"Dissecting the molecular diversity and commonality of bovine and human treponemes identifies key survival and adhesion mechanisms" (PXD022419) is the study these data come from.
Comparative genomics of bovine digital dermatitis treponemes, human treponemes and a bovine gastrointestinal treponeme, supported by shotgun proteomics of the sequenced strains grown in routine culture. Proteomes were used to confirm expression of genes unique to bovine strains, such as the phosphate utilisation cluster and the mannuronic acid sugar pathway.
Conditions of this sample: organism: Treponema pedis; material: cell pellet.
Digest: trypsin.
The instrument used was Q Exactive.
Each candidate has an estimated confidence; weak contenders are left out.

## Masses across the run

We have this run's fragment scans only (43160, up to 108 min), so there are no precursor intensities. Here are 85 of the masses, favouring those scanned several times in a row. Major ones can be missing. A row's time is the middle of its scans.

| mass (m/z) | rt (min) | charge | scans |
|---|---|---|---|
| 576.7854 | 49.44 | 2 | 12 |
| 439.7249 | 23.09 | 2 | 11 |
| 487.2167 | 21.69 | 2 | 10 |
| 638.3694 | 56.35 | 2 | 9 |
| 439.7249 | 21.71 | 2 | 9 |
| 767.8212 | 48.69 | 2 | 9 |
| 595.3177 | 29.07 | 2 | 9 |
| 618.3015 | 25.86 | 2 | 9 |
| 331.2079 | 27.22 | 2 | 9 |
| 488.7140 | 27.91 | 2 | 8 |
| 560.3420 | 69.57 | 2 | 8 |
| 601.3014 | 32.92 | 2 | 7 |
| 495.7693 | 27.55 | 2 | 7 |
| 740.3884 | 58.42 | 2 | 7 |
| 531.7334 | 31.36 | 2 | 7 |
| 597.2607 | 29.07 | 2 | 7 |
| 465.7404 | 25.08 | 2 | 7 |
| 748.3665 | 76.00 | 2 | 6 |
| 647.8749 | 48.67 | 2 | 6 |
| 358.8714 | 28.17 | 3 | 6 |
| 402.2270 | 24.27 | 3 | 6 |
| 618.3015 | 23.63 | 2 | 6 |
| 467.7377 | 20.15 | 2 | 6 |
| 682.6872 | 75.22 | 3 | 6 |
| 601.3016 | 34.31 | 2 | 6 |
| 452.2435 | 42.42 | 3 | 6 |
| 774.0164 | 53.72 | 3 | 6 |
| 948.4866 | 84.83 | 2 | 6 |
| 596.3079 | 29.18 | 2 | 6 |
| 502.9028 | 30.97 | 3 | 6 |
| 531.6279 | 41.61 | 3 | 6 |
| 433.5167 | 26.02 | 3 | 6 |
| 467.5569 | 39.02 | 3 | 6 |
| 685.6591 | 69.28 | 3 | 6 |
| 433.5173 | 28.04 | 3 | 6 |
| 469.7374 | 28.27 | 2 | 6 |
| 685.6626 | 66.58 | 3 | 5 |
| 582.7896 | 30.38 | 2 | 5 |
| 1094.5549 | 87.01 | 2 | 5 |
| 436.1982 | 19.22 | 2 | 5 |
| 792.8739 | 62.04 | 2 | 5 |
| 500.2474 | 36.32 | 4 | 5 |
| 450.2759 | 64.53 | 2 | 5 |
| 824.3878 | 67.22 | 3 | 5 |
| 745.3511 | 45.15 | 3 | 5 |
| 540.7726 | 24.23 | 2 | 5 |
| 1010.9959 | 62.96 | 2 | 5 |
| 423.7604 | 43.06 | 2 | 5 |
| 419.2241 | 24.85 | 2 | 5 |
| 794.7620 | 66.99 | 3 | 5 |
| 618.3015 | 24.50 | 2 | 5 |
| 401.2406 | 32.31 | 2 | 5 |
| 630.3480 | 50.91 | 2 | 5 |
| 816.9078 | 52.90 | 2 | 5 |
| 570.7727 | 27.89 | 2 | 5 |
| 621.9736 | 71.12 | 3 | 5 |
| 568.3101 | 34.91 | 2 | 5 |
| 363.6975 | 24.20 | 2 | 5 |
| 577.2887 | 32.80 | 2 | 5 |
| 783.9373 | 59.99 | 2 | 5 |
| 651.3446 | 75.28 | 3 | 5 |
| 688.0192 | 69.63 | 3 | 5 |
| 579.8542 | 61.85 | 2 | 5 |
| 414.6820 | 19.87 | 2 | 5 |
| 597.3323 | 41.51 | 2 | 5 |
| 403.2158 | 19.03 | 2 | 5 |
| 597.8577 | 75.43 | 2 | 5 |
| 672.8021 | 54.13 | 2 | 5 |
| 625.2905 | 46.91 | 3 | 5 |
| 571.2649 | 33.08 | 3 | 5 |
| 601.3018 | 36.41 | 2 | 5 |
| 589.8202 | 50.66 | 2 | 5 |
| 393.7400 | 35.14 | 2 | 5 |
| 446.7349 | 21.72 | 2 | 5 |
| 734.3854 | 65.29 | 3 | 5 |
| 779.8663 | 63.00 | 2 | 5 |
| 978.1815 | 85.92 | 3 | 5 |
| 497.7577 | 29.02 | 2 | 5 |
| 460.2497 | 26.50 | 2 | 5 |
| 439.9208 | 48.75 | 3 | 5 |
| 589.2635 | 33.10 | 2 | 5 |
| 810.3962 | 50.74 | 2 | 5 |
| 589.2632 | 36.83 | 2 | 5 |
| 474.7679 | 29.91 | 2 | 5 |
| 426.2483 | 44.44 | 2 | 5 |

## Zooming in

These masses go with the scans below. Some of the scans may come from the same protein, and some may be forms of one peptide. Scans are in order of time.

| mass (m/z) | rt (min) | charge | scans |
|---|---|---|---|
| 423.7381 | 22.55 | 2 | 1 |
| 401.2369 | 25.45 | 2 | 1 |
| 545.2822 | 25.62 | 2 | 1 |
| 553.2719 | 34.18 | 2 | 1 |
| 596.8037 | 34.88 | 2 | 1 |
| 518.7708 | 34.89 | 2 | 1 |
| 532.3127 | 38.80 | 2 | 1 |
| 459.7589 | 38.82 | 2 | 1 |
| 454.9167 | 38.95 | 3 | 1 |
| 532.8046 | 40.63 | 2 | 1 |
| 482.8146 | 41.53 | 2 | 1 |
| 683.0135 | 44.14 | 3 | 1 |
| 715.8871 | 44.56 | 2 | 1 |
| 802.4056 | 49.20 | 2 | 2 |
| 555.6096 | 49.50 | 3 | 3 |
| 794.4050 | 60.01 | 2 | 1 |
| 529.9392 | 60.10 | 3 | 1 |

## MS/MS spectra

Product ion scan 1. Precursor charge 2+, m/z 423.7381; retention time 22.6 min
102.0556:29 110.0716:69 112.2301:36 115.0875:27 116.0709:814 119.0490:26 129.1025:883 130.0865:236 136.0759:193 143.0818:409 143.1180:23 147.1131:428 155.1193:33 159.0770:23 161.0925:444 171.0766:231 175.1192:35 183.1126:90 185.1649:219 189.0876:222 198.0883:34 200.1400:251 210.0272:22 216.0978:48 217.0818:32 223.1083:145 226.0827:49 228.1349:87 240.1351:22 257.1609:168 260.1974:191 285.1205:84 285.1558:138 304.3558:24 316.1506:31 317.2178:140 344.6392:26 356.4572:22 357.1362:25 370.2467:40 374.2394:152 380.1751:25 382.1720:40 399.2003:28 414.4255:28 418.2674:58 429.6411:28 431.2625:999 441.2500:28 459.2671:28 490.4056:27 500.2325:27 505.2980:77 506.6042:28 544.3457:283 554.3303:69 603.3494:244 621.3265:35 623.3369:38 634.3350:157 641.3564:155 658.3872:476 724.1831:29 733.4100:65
What each peak is: 431.2625 is y5, 129.1025 is y1-H2O, 658.3872 is y7, 161.0925 is a2, 147.1131 is y1, 544.3457 is y6, 200.1400 is internal-NI-CO, 130.0865 is y1-NH3, 171.0766 is b2-H2O, 189.0876 is b2, 260.1974 is y2, 641.3564 is y7-NH3, 374.2394 is y4, 317.2178 is y3, 285.1558 is internal-NIG, 228.1349 is internal-NI, 285.1205 is b3-H2O, 216.0978 is internal-TN, 198.0883 is internal-TN-H2O
Possible identities:
  STNIGGGLK | near certain
From: Outer membrane protein beta-barrel domain-containing protein (TPE_1439, S6A8J4, Treponema pedis)

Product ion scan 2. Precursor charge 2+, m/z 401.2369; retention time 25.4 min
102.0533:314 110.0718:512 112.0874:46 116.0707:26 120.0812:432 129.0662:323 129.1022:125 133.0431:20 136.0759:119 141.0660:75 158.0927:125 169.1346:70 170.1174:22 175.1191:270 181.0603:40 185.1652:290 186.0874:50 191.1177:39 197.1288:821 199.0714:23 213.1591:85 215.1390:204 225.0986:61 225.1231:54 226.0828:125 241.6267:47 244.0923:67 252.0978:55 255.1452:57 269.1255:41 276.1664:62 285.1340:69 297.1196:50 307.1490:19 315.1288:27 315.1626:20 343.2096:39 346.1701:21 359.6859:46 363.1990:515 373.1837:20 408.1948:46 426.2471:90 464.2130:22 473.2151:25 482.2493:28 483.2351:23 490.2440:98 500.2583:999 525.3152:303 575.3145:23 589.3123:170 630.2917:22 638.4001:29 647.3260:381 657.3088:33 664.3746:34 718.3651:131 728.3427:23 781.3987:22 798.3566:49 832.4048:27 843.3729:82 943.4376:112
What each peak is: no assignments
Possible identities: no confident match
Some peaks fit a peptide that may have been co-isolated: EIENAFHSTR (3+, m/z 401.86): 175.1191 is y1, 276.1664 is y2, 363.1990 is y3, 500.2583 is y4, 647.3260 is y5, 718.3651 is y6, 832.4048 is y7

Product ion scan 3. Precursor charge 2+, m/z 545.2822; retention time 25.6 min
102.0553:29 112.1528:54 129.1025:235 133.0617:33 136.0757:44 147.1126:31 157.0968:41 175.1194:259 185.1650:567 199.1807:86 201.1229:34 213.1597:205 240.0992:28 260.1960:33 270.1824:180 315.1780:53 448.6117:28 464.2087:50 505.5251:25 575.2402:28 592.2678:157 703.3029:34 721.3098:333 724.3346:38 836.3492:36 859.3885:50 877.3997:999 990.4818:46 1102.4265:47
What each peak is: 877.3997 is y8, 185.1650 is a2, 721.3098 is y6, 175.1194 is y1, 129.1025 is internal-GV-CO, 213.1597 is b2, 270.1824 is b3, 592.2678 is y5, 859.3885 is y8-H2O, 464.2087 is y4, 990.4818 is y9, 157.0968 is internal-GV, 703.3029 is y6-H2O, 102.0553 is immonium E, 575.2402 is y5-NH3
Possible identities:
  VLGVEQSSDR | near certain
From: Outer membrane protein beta-barrel domain-containing protein (TPE_1439, S6A8J4, Treponema pedis)

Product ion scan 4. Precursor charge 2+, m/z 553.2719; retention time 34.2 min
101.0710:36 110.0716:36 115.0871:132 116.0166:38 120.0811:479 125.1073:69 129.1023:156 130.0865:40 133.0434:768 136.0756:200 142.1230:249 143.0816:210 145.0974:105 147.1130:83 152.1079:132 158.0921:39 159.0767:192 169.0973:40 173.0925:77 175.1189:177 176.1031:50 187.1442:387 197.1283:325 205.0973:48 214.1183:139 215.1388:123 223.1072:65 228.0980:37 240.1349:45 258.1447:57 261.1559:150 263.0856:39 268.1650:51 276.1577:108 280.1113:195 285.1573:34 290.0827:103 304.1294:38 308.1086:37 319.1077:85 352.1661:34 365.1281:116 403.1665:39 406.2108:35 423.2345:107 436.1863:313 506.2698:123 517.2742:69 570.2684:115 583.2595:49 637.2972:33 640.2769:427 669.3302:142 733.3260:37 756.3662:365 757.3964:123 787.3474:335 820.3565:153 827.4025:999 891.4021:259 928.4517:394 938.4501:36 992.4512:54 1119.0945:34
What each peak is: 827.4025 is y7-CH4SO, 120.0811 is immonium F, 928.4517 is y8-CH4SO, 187.1442 is a2, 756.3662 is y6-CH4SO, 197.1283 is b2-H2O, 891.4021 is y7, 136.0756 is immonium Y, 175.1189 is y1, 669.3302 is y5-CH4SO, 215.1388 is b2, 506.2698 is y4-CH4SO, 570.2684 is y4, 423.2345 is y3, 992.4512 is y8, 268.1650 is b3-H2O, 158.0921 is y1-NH3, 733.3260 is y5, 406.2108 is y3-NH3
Possible identities:
  LTASYM[Oxidation]FTR | near certain
From: Outer membrane protein beta-barrel domain-containing protein (TPE_1439, S6A8J4, Treponema pedis)
Likely also present: TGC[Carbamidomethyl]FGFC[Carbamidomethyl]EK (2+, m/z 553.23): 147.1130 is y1, 159.0767 is b2, 276.1577 is y2, 319.1077 is b3, 436.1863 is y3, 640.2769 is y5, 787.3474 is y6

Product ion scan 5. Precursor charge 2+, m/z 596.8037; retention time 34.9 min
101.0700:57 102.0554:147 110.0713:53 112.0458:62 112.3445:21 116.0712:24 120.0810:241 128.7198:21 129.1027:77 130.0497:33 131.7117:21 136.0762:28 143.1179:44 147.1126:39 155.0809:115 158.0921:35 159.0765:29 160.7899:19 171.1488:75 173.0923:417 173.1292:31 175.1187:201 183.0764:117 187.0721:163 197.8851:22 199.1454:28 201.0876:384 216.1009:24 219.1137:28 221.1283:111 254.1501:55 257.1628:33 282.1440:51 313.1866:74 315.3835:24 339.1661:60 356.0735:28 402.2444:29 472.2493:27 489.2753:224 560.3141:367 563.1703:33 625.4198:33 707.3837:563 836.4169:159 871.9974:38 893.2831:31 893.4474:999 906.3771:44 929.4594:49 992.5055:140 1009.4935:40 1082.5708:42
What each peak is: 893.4474 is y8, 707.3837 is y6, 173.0923 is a2, 201.0876 is b2, 560.3141 is y5, 120.0810 is immonium F, 489.2753 is y4, 175.1187 is y1, 187.0721 is internal-GE, 836.4169 is y7, 102.0554 is a1, 992.5055 is y9, 183.0764 is b2-H2O, 339.1661 is b4-H2O, 101.0700 is immonium Q, 282.1440 is b3-H2O, 158.0921 is y1-NH3, 257.1628 is y2-NH3, 159.0765 is internal-AS, 402.2444 is y3, 219.1137 is internal-FA, 472.2493 is y4-NH3
Possible identities:
  EAVGEFASQVR | near certain
From: Large ribosomal subunit protein uL6 (rplF, S5ZR12, Treponema pedis)

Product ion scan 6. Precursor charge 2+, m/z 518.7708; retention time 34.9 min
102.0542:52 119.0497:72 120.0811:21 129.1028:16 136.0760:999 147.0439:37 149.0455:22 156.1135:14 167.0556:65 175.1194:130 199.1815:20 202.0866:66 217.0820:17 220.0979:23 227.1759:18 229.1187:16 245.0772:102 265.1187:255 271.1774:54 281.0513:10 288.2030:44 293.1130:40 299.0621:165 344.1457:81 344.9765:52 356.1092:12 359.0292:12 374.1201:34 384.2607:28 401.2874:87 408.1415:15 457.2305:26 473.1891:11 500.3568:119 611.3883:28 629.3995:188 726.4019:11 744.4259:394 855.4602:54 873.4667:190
What each peak is: 136.0760 is immonium Y, 744.4259 is y6, 265.1187 is a2, 873.4667 is y7, 629.3995 is y5, 175.1194 is y1, 500.3568 is y4, 245.0772 is internal-ED, 401.2874 is y3, 344.1457 is internal-DEV, 855.4602 is y7-H2O, 271.1774 is y2-NH3, 102.0542 is immonium E, 288.2030 is y2, 293.1130 is b2, 374.1201 is internal-EDE, 384.2607 is y3-NH3, 611.3883 is y5-H2O, 457.2305 is internal-DEVI, 199.1815 is internal-II-CO, 227.1759 is internal-II, 217.0820 is internal-ED-CO, 229.1187 is internal-EV, 408.1415 is b3, 356.1092 is internal-EDE-H2O, 473.1891 is internal-EDEV
Possible identities:
  YEDEVIIR | near certain
From: Large ribosomal subunit protein uL6 (rplF, S5ZR12, Treponema pedis)

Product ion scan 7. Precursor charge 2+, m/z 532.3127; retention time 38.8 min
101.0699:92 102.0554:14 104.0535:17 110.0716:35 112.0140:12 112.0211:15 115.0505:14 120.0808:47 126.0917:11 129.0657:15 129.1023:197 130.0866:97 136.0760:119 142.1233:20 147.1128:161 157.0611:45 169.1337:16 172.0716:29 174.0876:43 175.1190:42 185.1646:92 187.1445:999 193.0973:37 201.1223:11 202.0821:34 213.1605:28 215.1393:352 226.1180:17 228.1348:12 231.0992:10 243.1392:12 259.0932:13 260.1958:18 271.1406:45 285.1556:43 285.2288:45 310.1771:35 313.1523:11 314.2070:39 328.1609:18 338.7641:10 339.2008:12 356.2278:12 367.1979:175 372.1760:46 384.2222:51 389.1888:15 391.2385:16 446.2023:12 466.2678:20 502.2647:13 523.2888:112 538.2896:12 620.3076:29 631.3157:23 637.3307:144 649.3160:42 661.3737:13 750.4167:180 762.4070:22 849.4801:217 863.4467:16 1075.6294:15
What each peak is: 187.1445 is a2, 215.1393 is b2, 849.4801 is y8, 129.1023 is y1-H2O, 750.4167 is y7, 367.1979 is y3, 147.1128 is y1, 637.3307 is y6, 136.0760 is immonium Y, 523.2888 is y5, 130.0866 is y1-NH3, 185.1646 is internal-LV-CO, 384.2222 is internal-VING, 271.1406 is internal-NGV, 285.1556 is internal-ING, 314.2070 is b3, 310.1771 is y2, 620.3076 is y6-NH3, 172.0716 is internal-NG, 213.1605 is internal-LV, 466.2678 is y4, 328.1609 is internal-NGVG, 228.1348 is internal-IN
Possible identities:
  TLVINGVGYK | near certain
From: Large ribosomal subunit protein uL6 (rplF, S5ZR12, Treponema pedis)

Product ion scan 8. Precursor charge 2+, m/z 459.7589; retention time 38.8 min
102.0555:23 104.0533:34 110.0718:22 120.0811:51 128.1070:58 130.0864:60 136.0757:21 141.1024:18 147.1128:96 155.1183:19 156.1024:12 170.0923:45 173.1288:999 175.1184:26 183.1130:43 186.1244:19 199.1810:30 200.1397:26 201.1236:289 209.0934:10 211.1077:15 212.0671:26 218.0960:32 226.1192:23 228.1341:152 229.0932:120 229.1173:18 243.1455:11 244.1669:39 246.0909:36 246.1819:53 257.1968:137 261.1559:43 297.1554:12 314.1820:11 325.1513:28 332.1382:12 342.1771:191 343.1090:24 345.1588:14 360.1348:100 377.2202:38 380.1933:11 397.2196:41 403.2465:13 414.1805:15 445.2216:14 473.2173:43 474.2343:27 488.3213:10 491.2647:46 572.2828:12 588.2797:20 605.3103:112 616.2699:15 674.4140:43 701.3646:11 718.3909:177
What each peak is: 173.1288 is a2, 201.1236 is b2, 342.1771 is internal-LNN, 718.3909 is y6, 228.1341 is internal-LN, 229.0932 is internal-NN, 605.3103 is y5, 360.1348 is internal-NNM, 147.1128 is y1, 130.0864 is y1-NH3, 246.1819 is y2, 491.2647 is y4, 473.2173 is internal-LNNM, 183.1130 is b2-H2O, 377.2202 is y3, 246.0909 is internal-NM, 104.0533 is immonium M, 218.0960 is internal-NM-CO, 474.2343 is y4-NH3, 200.1397 is internal-LN-CO, 588.2797 is y5-NH3, 345.1588 is internal-NMV, 701.3646 is y6-NH3
Possible identities:
  SLLNNMVK | near certain
From: Large ribosomal subunit protein uL6 (rplF, S5ZR12, Treponema pedis)

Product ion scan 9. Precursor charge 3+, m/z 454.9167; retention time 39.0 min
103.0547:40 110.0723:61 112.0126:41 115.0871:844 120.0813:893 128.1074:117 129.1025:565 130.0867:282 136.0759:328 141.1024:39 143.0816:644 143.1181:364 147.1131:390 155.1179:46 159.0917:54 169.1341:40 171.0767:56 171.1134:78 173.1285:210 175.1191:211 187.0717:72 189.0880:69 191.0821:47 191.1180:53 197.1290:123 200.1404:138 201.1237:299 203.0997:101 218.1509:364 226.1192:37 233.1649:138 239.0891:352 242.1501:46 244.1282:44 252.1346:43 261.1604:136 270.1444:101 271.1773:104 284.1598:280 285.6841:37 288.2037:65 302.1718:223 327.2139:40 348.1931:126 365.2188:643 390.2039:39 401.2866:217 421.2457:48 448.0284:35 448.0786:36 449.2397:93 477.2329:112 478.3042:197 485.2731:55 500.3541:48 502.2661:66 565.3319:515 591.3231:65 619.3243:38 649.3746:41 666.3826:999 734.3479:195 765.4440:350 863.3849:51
Compared with scan 6, the neutral mass is about 326.20 Da heavier. The peaks in common include that scan's y1, y2, y3 and y4. Moved by the same mass: that scan's b2 to 619.3243 (b5 here), b3 to 734.3479 (b6 here).
What each peak is: 143.1181 is a2, 136.0759 is immonium Y, 401.2866 is y3, 175.1191 is y1, 734.3479 is b6, 271.1773 is y2-NH3, 449.2397 is p-NH3(3+), 171.1134 is b2, 288.2037 is y2, 591.3231 is a5, 863.3849 is b7, 500.3541 is y4, 327.2139 is b3, 619.3243 is b5
Possible identities:
  GIRYEDEVIIR | very likely
From: Large ribosomal subunit protein uL6 (rplF, S5ZR12, Treponema pedis)
Likely also present: AAVTSLFAK (2+, m/z 454.27): 143.0816 is b2, 147.1131 is y1, 218.1509 is y2, 242.1501 is b3, 365.2188 is y3, 478.3042 is y4, 565.3319 is y5, 666.3826 is y6

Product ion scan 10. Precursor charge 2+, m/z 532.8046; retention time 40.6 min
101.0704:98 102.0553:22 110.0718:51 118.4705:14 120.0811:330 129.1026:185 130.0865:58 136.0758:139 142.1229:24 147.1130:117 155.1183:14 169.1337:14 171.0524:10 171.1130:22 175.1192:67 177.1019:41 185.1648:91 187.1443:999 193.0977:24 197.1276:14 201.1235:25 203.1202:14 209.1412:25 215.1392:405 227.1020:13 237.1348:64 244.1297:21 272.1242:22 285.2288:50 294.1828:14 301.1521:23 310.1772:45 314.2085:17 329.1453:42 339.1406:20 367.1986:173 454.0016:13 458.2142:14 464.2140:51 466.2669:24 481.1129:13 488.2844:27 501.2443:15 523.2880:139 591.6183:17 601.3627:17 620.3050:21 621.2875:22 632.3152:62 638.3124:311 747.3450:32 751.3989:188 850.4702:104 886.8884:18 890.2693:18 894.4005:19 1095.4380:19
Against scan 7, the neutral mass is about 0.98 Da heavier. The peaks in common include scan 7's b2, b3, y1, y2, y3, y4 and y5. Shifted by that mass: scan 7's y6 to 638.3124, y7 to 751.3989, y8 to 850.4702.
What each peak is: 187.1443 is a2, 215.1392 is b2, 638.3124 is y6, 751.3989 is y7, 129.1026 is y1-H2O, 367.1986 is y3, 136.0758 is immonium Y, 523.2880 is y5, 147.1130 is y1, 850.4702 is y8, 130.0865 is y1-NH3, 310.1772 is y2, 329.1453 is internal-N[Deamidated]GVG, 466.2669 is y4, 272.1242 is internal-N[Deamidated]GV, 621.2875 is y6-NH3, 314.2085 is b3, 197.1276 is b2-H2O
Possible identities:
  TLVIN[Deamidated]GVGYK | near certain
From: Large ribosomal subunit protein uL6 (rplF, S5ZR12, Treponema pedis)

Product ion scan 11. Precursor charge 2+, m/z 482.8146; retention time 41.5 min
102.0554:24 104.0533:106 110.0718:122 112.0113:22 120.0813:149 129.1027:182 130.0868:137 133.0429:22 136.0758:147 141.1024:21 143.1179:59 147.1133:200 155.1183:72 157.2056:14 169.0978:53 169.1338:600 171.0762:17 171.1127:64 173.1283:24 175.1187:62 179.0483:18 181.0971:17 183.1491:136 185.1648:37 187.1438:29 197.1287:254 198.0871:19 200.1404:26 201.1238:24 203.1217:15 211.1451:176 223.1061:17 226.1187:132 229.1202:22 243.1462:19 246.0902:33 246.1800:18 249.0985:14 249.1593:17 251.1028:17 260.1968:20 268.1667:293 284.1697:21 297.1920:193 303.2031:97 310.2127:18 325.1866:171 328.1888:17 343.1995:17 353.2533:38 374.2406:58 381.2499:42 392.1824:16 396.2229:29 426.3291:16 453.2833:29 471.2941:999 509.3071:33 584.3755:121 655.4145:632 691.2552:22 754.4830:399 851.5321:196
What each peak is: 471.2941 is y5, 655.4145 is y7, 169.1338 is internal-PV-CO, 754.4830 is y8, 268.1667 is internal-PVA, 197.1287 is internal-PV, 147.1133 is y1, 851.5321 is y9, 129.1027 is y1-H2O, 211.1451 is b2, 325.1866 is internal-PAGV, 130.0868 is y1-NH3, 183.1491 is a2, 226.1187 is internal-PAG, 584.3755 is y6, 303.2031 is y3, 171.1127 is internal-VA, 143.1179 is internal-VA-CO, 374.2406 is y4, 169.0978 is internal-PA, 381.2499 is b4, 353.2533 is a4, 141.1024 is internal-PA-CO, 310.2127 is b3, 246.1800 is y2
Possible identities:
  LPVAIPAGVK | near certain
From: Large ribosomal subunit protein uL6 (rplF, S5ZR12, Treponema pedis)

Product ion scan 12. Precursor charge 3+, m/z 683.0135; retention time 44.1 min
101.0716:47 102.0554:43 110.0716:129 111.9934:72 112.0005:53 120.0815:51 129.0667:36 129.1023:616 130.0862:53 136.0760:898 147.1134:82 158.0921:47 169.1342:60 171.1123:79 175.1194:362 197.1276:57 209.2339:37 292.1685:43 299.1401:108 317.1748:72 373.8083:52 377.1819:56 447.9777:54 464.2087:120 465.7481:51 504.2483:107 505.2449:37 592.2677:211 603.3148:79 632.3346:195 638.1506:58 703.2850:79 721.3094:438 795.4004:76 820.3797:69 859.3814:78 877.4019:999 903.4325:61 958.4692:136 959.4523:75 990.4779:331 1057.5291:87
Compared with scan 3, the neutral mass is about 957.47 Da heavier. The peaks in common include scan 3's y1, y4, y5, y6, y8 and y9.
What each peak is: 877.4019 is y8, 136.0760 is immonium Y, 721.3094 is y6, 175.1194 is y1, 990.4779 is y9, 592.2677 is y5, 958.4692 is b8, 464.2087 is y4, 299.1401 is a2, 504.2483 is internal-PVSGY, 1057.5291 is b9, 171.1123 is internal-LG, 603.3148 is internal-PVSGYV, 859.3814 is y8-H2O, 795.4004 is b7, 317.1748 is b5-H2O(2+), 820.3797 is y7, 169.1342 is internal-PV-CO, 197.1276 is internal-PV, 377.1819 is y3, 101.0716 is immonium Q, 158.0921 is y1-NH3, 102.0554 is immonium E
Possible identities:
  YYKPVSGYVLGVEQSSDR | near certain
From: Outer membrane protein beta-barrel domain-containing protein (TPE_1439, S6A8J4, Treponema pedis)

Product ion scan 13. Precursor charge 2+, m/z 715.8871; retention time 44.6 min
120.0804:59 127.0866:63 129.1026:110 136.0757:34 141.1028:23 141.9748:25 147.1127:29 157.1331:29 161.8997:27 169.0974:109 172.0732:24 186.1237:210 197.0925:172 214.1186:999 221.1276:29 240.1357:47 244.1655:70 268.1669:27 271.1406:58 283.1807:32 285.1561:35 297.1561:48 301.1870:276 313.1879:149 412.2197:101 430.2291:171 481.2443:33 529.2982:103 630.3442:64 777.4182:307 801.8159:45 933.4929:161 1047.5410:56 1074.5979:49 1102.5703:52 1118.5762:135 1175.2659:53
What each peak is: 214.1186 is b2, 777.4182 is y7, 301.1870 is y3, 186.1237 is a2, 197.0925 is b2-NH3, 430.2291 is y4, 313.1879 is b3, 1118.5762 is y11, 129.1026 is y1-H2O, 529.2982 is y5, 412.2197 is y4-H2O, 244.1655 is y2, 630.3442 is y6, 120.0804 is immonium F, 271.1406 is internal-NGV, 1047.5410 is y10, 285.1561 is internal-NVA, 481.2443 is b5-NH3, 147.1127 is y1, 172.0732 is internal-NG
Possible identities:
  VNVANGVFTVEGPK | near certain
From: Large ribosomal subunit protein uL6 (rplF, S5ZR12, Treponema pedis)

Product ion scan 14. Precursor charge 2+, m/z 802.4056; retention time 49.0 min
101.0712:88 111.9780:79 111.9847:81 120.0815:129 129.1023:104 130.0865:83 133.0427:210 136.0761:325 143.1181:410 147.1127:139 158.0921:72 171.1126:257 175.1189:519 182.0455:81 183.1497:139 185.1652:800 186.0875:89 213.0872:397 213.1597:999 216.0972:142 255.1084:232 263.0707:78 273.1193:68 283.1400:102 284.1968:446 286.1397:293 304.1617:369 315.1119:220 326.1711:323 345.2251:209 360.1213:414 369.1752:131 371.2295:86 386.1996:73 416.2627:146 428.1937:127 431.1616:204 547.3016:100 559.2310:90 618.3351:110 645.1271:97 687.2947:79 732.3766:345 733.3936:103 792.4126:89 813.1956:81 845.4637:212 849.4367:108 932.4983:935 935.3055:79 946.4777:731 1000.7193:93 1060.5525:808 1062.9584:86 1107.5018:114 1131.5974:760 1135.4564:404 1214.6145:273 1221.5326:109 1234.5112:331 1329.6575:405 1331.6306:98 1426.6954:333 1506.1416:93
What each peak is: 932.4983 is y9, 1060.5525 is y10, 1131.5974 is y11, 175.1189 is y1, 360.1213 is internal-PDM[Oxidation], 1329.6575 is y13-CH4SO, 732.3766 is y7, 326.1711 is b3, 845.4637 is y8, 345.2251 is y3, 431.1616 is internal-PDM[Oxidation]A, 416.2627 is y4, 183.1497 is a2, 618.3351 is y6, 547.3016 is y5, 101.0712 is immonium Q, 158.0921 is y1-NH3
Possible identities:
  LPDM[Oxidation]AQSLNAMAGLR | near certain
From: Outer membrane protein beta-barrel domain-containing protein (TPE_1439, S6A8J4, Treponema pedis)

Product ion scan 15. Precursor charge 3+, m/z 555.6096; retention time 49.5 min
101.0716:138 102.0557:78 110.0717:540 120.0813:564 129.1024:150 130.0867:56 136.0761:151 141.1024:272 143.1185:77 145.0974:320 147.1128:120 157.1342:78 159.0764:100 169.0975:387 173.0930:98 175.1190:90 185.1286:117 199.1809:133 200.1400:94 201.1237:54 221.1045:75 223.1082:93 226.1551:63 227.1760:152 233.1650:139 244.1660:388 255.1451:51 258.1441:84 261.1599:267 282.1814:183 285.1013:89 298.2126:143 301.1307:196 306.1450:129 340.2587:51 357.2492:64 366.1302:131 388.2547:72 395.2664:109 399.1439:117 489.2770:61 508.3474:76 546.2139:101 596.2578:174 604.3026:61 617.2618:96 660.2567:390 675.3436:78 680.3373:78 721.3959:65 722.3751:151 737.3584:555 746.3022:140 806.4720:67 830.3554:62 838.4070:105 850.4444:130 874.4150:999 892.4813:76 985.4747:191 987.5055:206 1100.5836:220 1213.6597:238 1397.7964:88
What each peak is: 120.0813 is immonium F, 110.0717 is immonium H, 660.2567 is b6, 244.1660 is y2, 596.2578 is b6-CH4SO, 136.0761 is immonium Y, 722.3751 is y6, 129.1024 is y1-H2O, 366.1302 is internal-SYD, 147.1128 is y1, 399.1439 is b4, 546.2139 is b5, 285.1013 is b2, 258.1441 is internal-GLS, 892.4813 is y8, 221.1045 is b2-CH4SO, 357.2492 is y3, 226.1551 is y2-H2O, 830.3554 is b8, 130.0867 is y1-NH3
Possible identities:
  HM[Oxidation]GGFNIGLSYDLPK | near certain
From: Outer membrane protein beta-barrel domain-containing protein (TPE_1439, S6A8J4, Treponema pedis)
Likely also present: TAPAILLIHGYTGSPR (3+, m/z 556.32): 173.0930 is b2, 175.1190 is y1, 680.3373 is y6, 737.3584 is y7, 874.4150 is y8, 987.5055 is y9, 1100.5836 is y10, 1397.7964 is y13

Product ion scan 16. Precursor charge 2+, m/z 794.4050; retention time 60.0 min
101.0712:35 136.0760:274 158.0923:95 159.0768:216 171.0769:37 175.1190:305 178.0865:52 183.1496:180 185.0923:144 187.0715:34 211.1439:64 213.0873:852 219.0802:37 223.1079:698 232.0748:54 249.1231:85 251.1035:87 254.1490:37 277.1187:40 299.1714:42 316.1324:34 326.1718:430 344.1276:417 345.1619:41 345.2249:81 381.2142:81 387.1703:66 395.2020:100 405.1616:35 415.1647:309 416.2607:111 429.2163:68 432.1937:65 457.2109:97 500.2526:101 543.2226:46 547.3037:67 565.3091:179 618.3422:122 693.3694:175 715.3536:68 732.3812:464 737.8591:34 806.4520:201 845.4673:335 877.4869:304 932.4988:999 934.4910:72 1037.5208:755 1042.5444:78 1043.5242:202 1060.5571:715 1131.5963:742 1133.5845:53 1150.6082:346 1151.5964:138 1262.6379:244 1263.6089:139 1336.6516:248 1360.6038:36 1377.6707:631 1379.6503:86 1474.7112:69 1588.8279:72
Against scan 14, this peptide measures about 16.00 Da lighter. Recurring here: scan 14's y4, y5, y6, y7, y8, y9, y10 and y11.
What each peak is: 932.4988 is y9, 213.0873 is internal-PD, 1131.5963 is y11, 1060.5571 is y10, 1377.6707 is y13, 732.3812 is y7, 326.1718 is b3, 344.1276 is internal-PDM, 845.4673 is y8, 415.1647 is internal-PDMA, 175.1190 is y1, 1262.6379 is y12, 1043.5242 is y10-NH3, 183.1496 is a2, 185.0923 is internal-PD-CO, 618.3422 is y6, 416.2607 is y4, 457.2109 is b4, 158.0923 is y1-NH3, 345.2249 is y3, 1042.5444 is y10-H2O, 1474.7112 is y14, 715.3536 is y7-NH3, 429.2163 is a4, 547.3037 is y5, 211.1439 is b2, 543.2226 is internal-PDMAQ, 299.1714 is internal-LNA, 101.0712 is immonium Q, 737.8591 is y14(2+)
Possible identities:
  LPDMAQSLNAMAGLR | near certain
From: Outer membrane protein beta-barrel domain-containing protein (TPE_1439, S6A8J4, Treponema pedis)

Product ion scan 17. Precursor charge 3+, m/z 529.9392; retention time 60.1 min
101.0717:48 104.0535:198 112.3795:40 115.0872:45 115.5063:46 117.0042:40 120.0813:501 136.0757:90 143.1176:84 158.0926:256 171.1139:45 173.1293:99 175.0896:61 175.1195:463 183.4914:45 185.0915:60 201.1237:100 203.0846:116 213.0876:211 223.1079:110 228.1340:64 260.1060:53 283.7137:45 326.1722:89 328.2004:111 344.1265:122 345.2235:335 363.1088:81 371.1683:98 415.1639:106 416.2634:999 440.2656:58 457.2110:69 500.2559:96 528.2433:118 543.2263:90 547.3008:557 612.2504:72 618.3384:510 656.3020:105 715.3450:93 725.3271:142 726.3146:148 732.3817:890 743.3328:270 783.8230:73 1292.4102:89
The same neutral mass as scan 16, in a different charge state and at about the same time. Recurring here: scan 16's b3, b4, y1, y3, y4, y5, y6 and y7.
What each peak is: 416.2634 is y4, 732.3817 is y7, 547.3008 is y5, 618.3384 is y6, 175.1195 is y1, 345.2235 is y3, 743.3328 is b7, 158.0926 is y1-NH3, 213.0876 is internal-PD, 104.0535 is immonium M, 726.3146 is b7-NH3, 725.3271 is b7-H2O, 344.1265 is internal-PDM, 528.2433 is b5, 203.0846 is internal-MA, 328.2004 is y3-NH3, 415.1639 is internal-PDMA, 656.3020 is b6, 201.1237 is internal-SL, 173.1293 is internal-SL-CO, 500.2559 is a5, 715.3450 is y7-NH3, 543.2263 is internal-PDMAQ, 326.1722 is b3, 143.1176 is internal-GL-CO, 457.2110 is b4, 228.1340 is internal-LN, 175.0896 is internal-MA-CO, 185.0915 is internal-PD-CO, 260.1060 is internal-MAG, 101.0717 is immonium Q, 171.1139 is internal-GL
Possible identities:
  LPDMAQSLNAMAGLR | near certain
From: Outer membrane protein beta-barrel domain-containing protein (TPE_1439, S6A8J4, Treponema pedis)

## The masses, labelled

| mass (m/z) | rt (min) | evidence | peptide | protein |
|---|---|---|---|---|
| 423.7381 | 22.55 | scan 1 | STNIGGGLK | Outer membrane protein beta-barrel domain-containing protein (S6A8J4) |
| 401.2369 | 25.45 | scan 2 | not assigned | - |
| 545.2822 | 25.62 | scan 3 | VLGVEQSSDR | Outer membrane protein beta-barrel domain-containing protein (S6A8J4) |
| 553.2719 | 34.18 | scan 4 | LTASYM[Oxidation]FTR | Outer membrane protein beta-barrel domain-containing protein (S6A8J4) |
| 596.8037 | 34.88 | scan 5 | EAVGEFASQVR | rplF |
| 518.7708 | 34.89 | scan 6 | YEDEVIIR | rplF |
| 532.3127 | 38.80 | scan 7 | TLVINGVGYK | rplF |
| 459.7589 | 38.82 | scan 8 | SLLNNMVK | rplF |
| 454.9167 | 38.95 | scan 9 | GIRYEDEVIIR | rplF |
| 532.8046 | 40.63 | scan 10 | TLVIN[Deamidated]GVGYK | rplF |
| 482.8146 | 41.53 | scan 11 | LPVAIPAGVK | rplF |
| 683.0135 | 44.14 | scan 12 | YYKPVSGYVLGVEQSSDR | Outer membrane protein beta-barrel domain-containing protein (S6A8J4) |
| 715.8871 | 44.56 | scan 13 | VNVANGVFTVEGPK | rplF |
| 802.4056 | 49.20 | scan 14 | LPDM[Oxidation]AQSLNAMAGLR | Outer membrane protein beta-barrel domain-containing protein (S6A8J4) |
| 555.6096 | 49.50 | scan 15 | HM[Oxidation]GGFNIGLSYDLPK | Outer membrane protein beta-barrel domain-containing protein (S6A8J4) |
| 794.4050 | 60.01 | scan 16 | LPDMAQSLNAMAGLR | Outer membrane protein beta-barrel domain-containing protein (S6A8J4) |
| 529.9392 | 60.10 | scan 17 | LPDMAQSLNAMAGLR | Outer membrane protein beta-barrel domain-containing protein (S6A8J4) |

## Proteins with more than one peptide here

- Scans 1, 3, 4, 12, 14, 15, 16 and 17: 6 peptides of Outer membrane protein beta-barrel domain-containing protein (TPE_1439, S6A8J4, Treponema pedis). These scans cover residues 60-74, 137-154 and 166-198 of its 201 residues.
- Scans 5, 6, 7, 8, 9, 10, 11 and 13: 7 peptides of Large ribosomal subunit protein uL6 (rplF, S5ZR12, Treponema pedis). These scans cover residues 7-30, 71-78, 87-96, 139-149 and 161-171 of its 179 residues.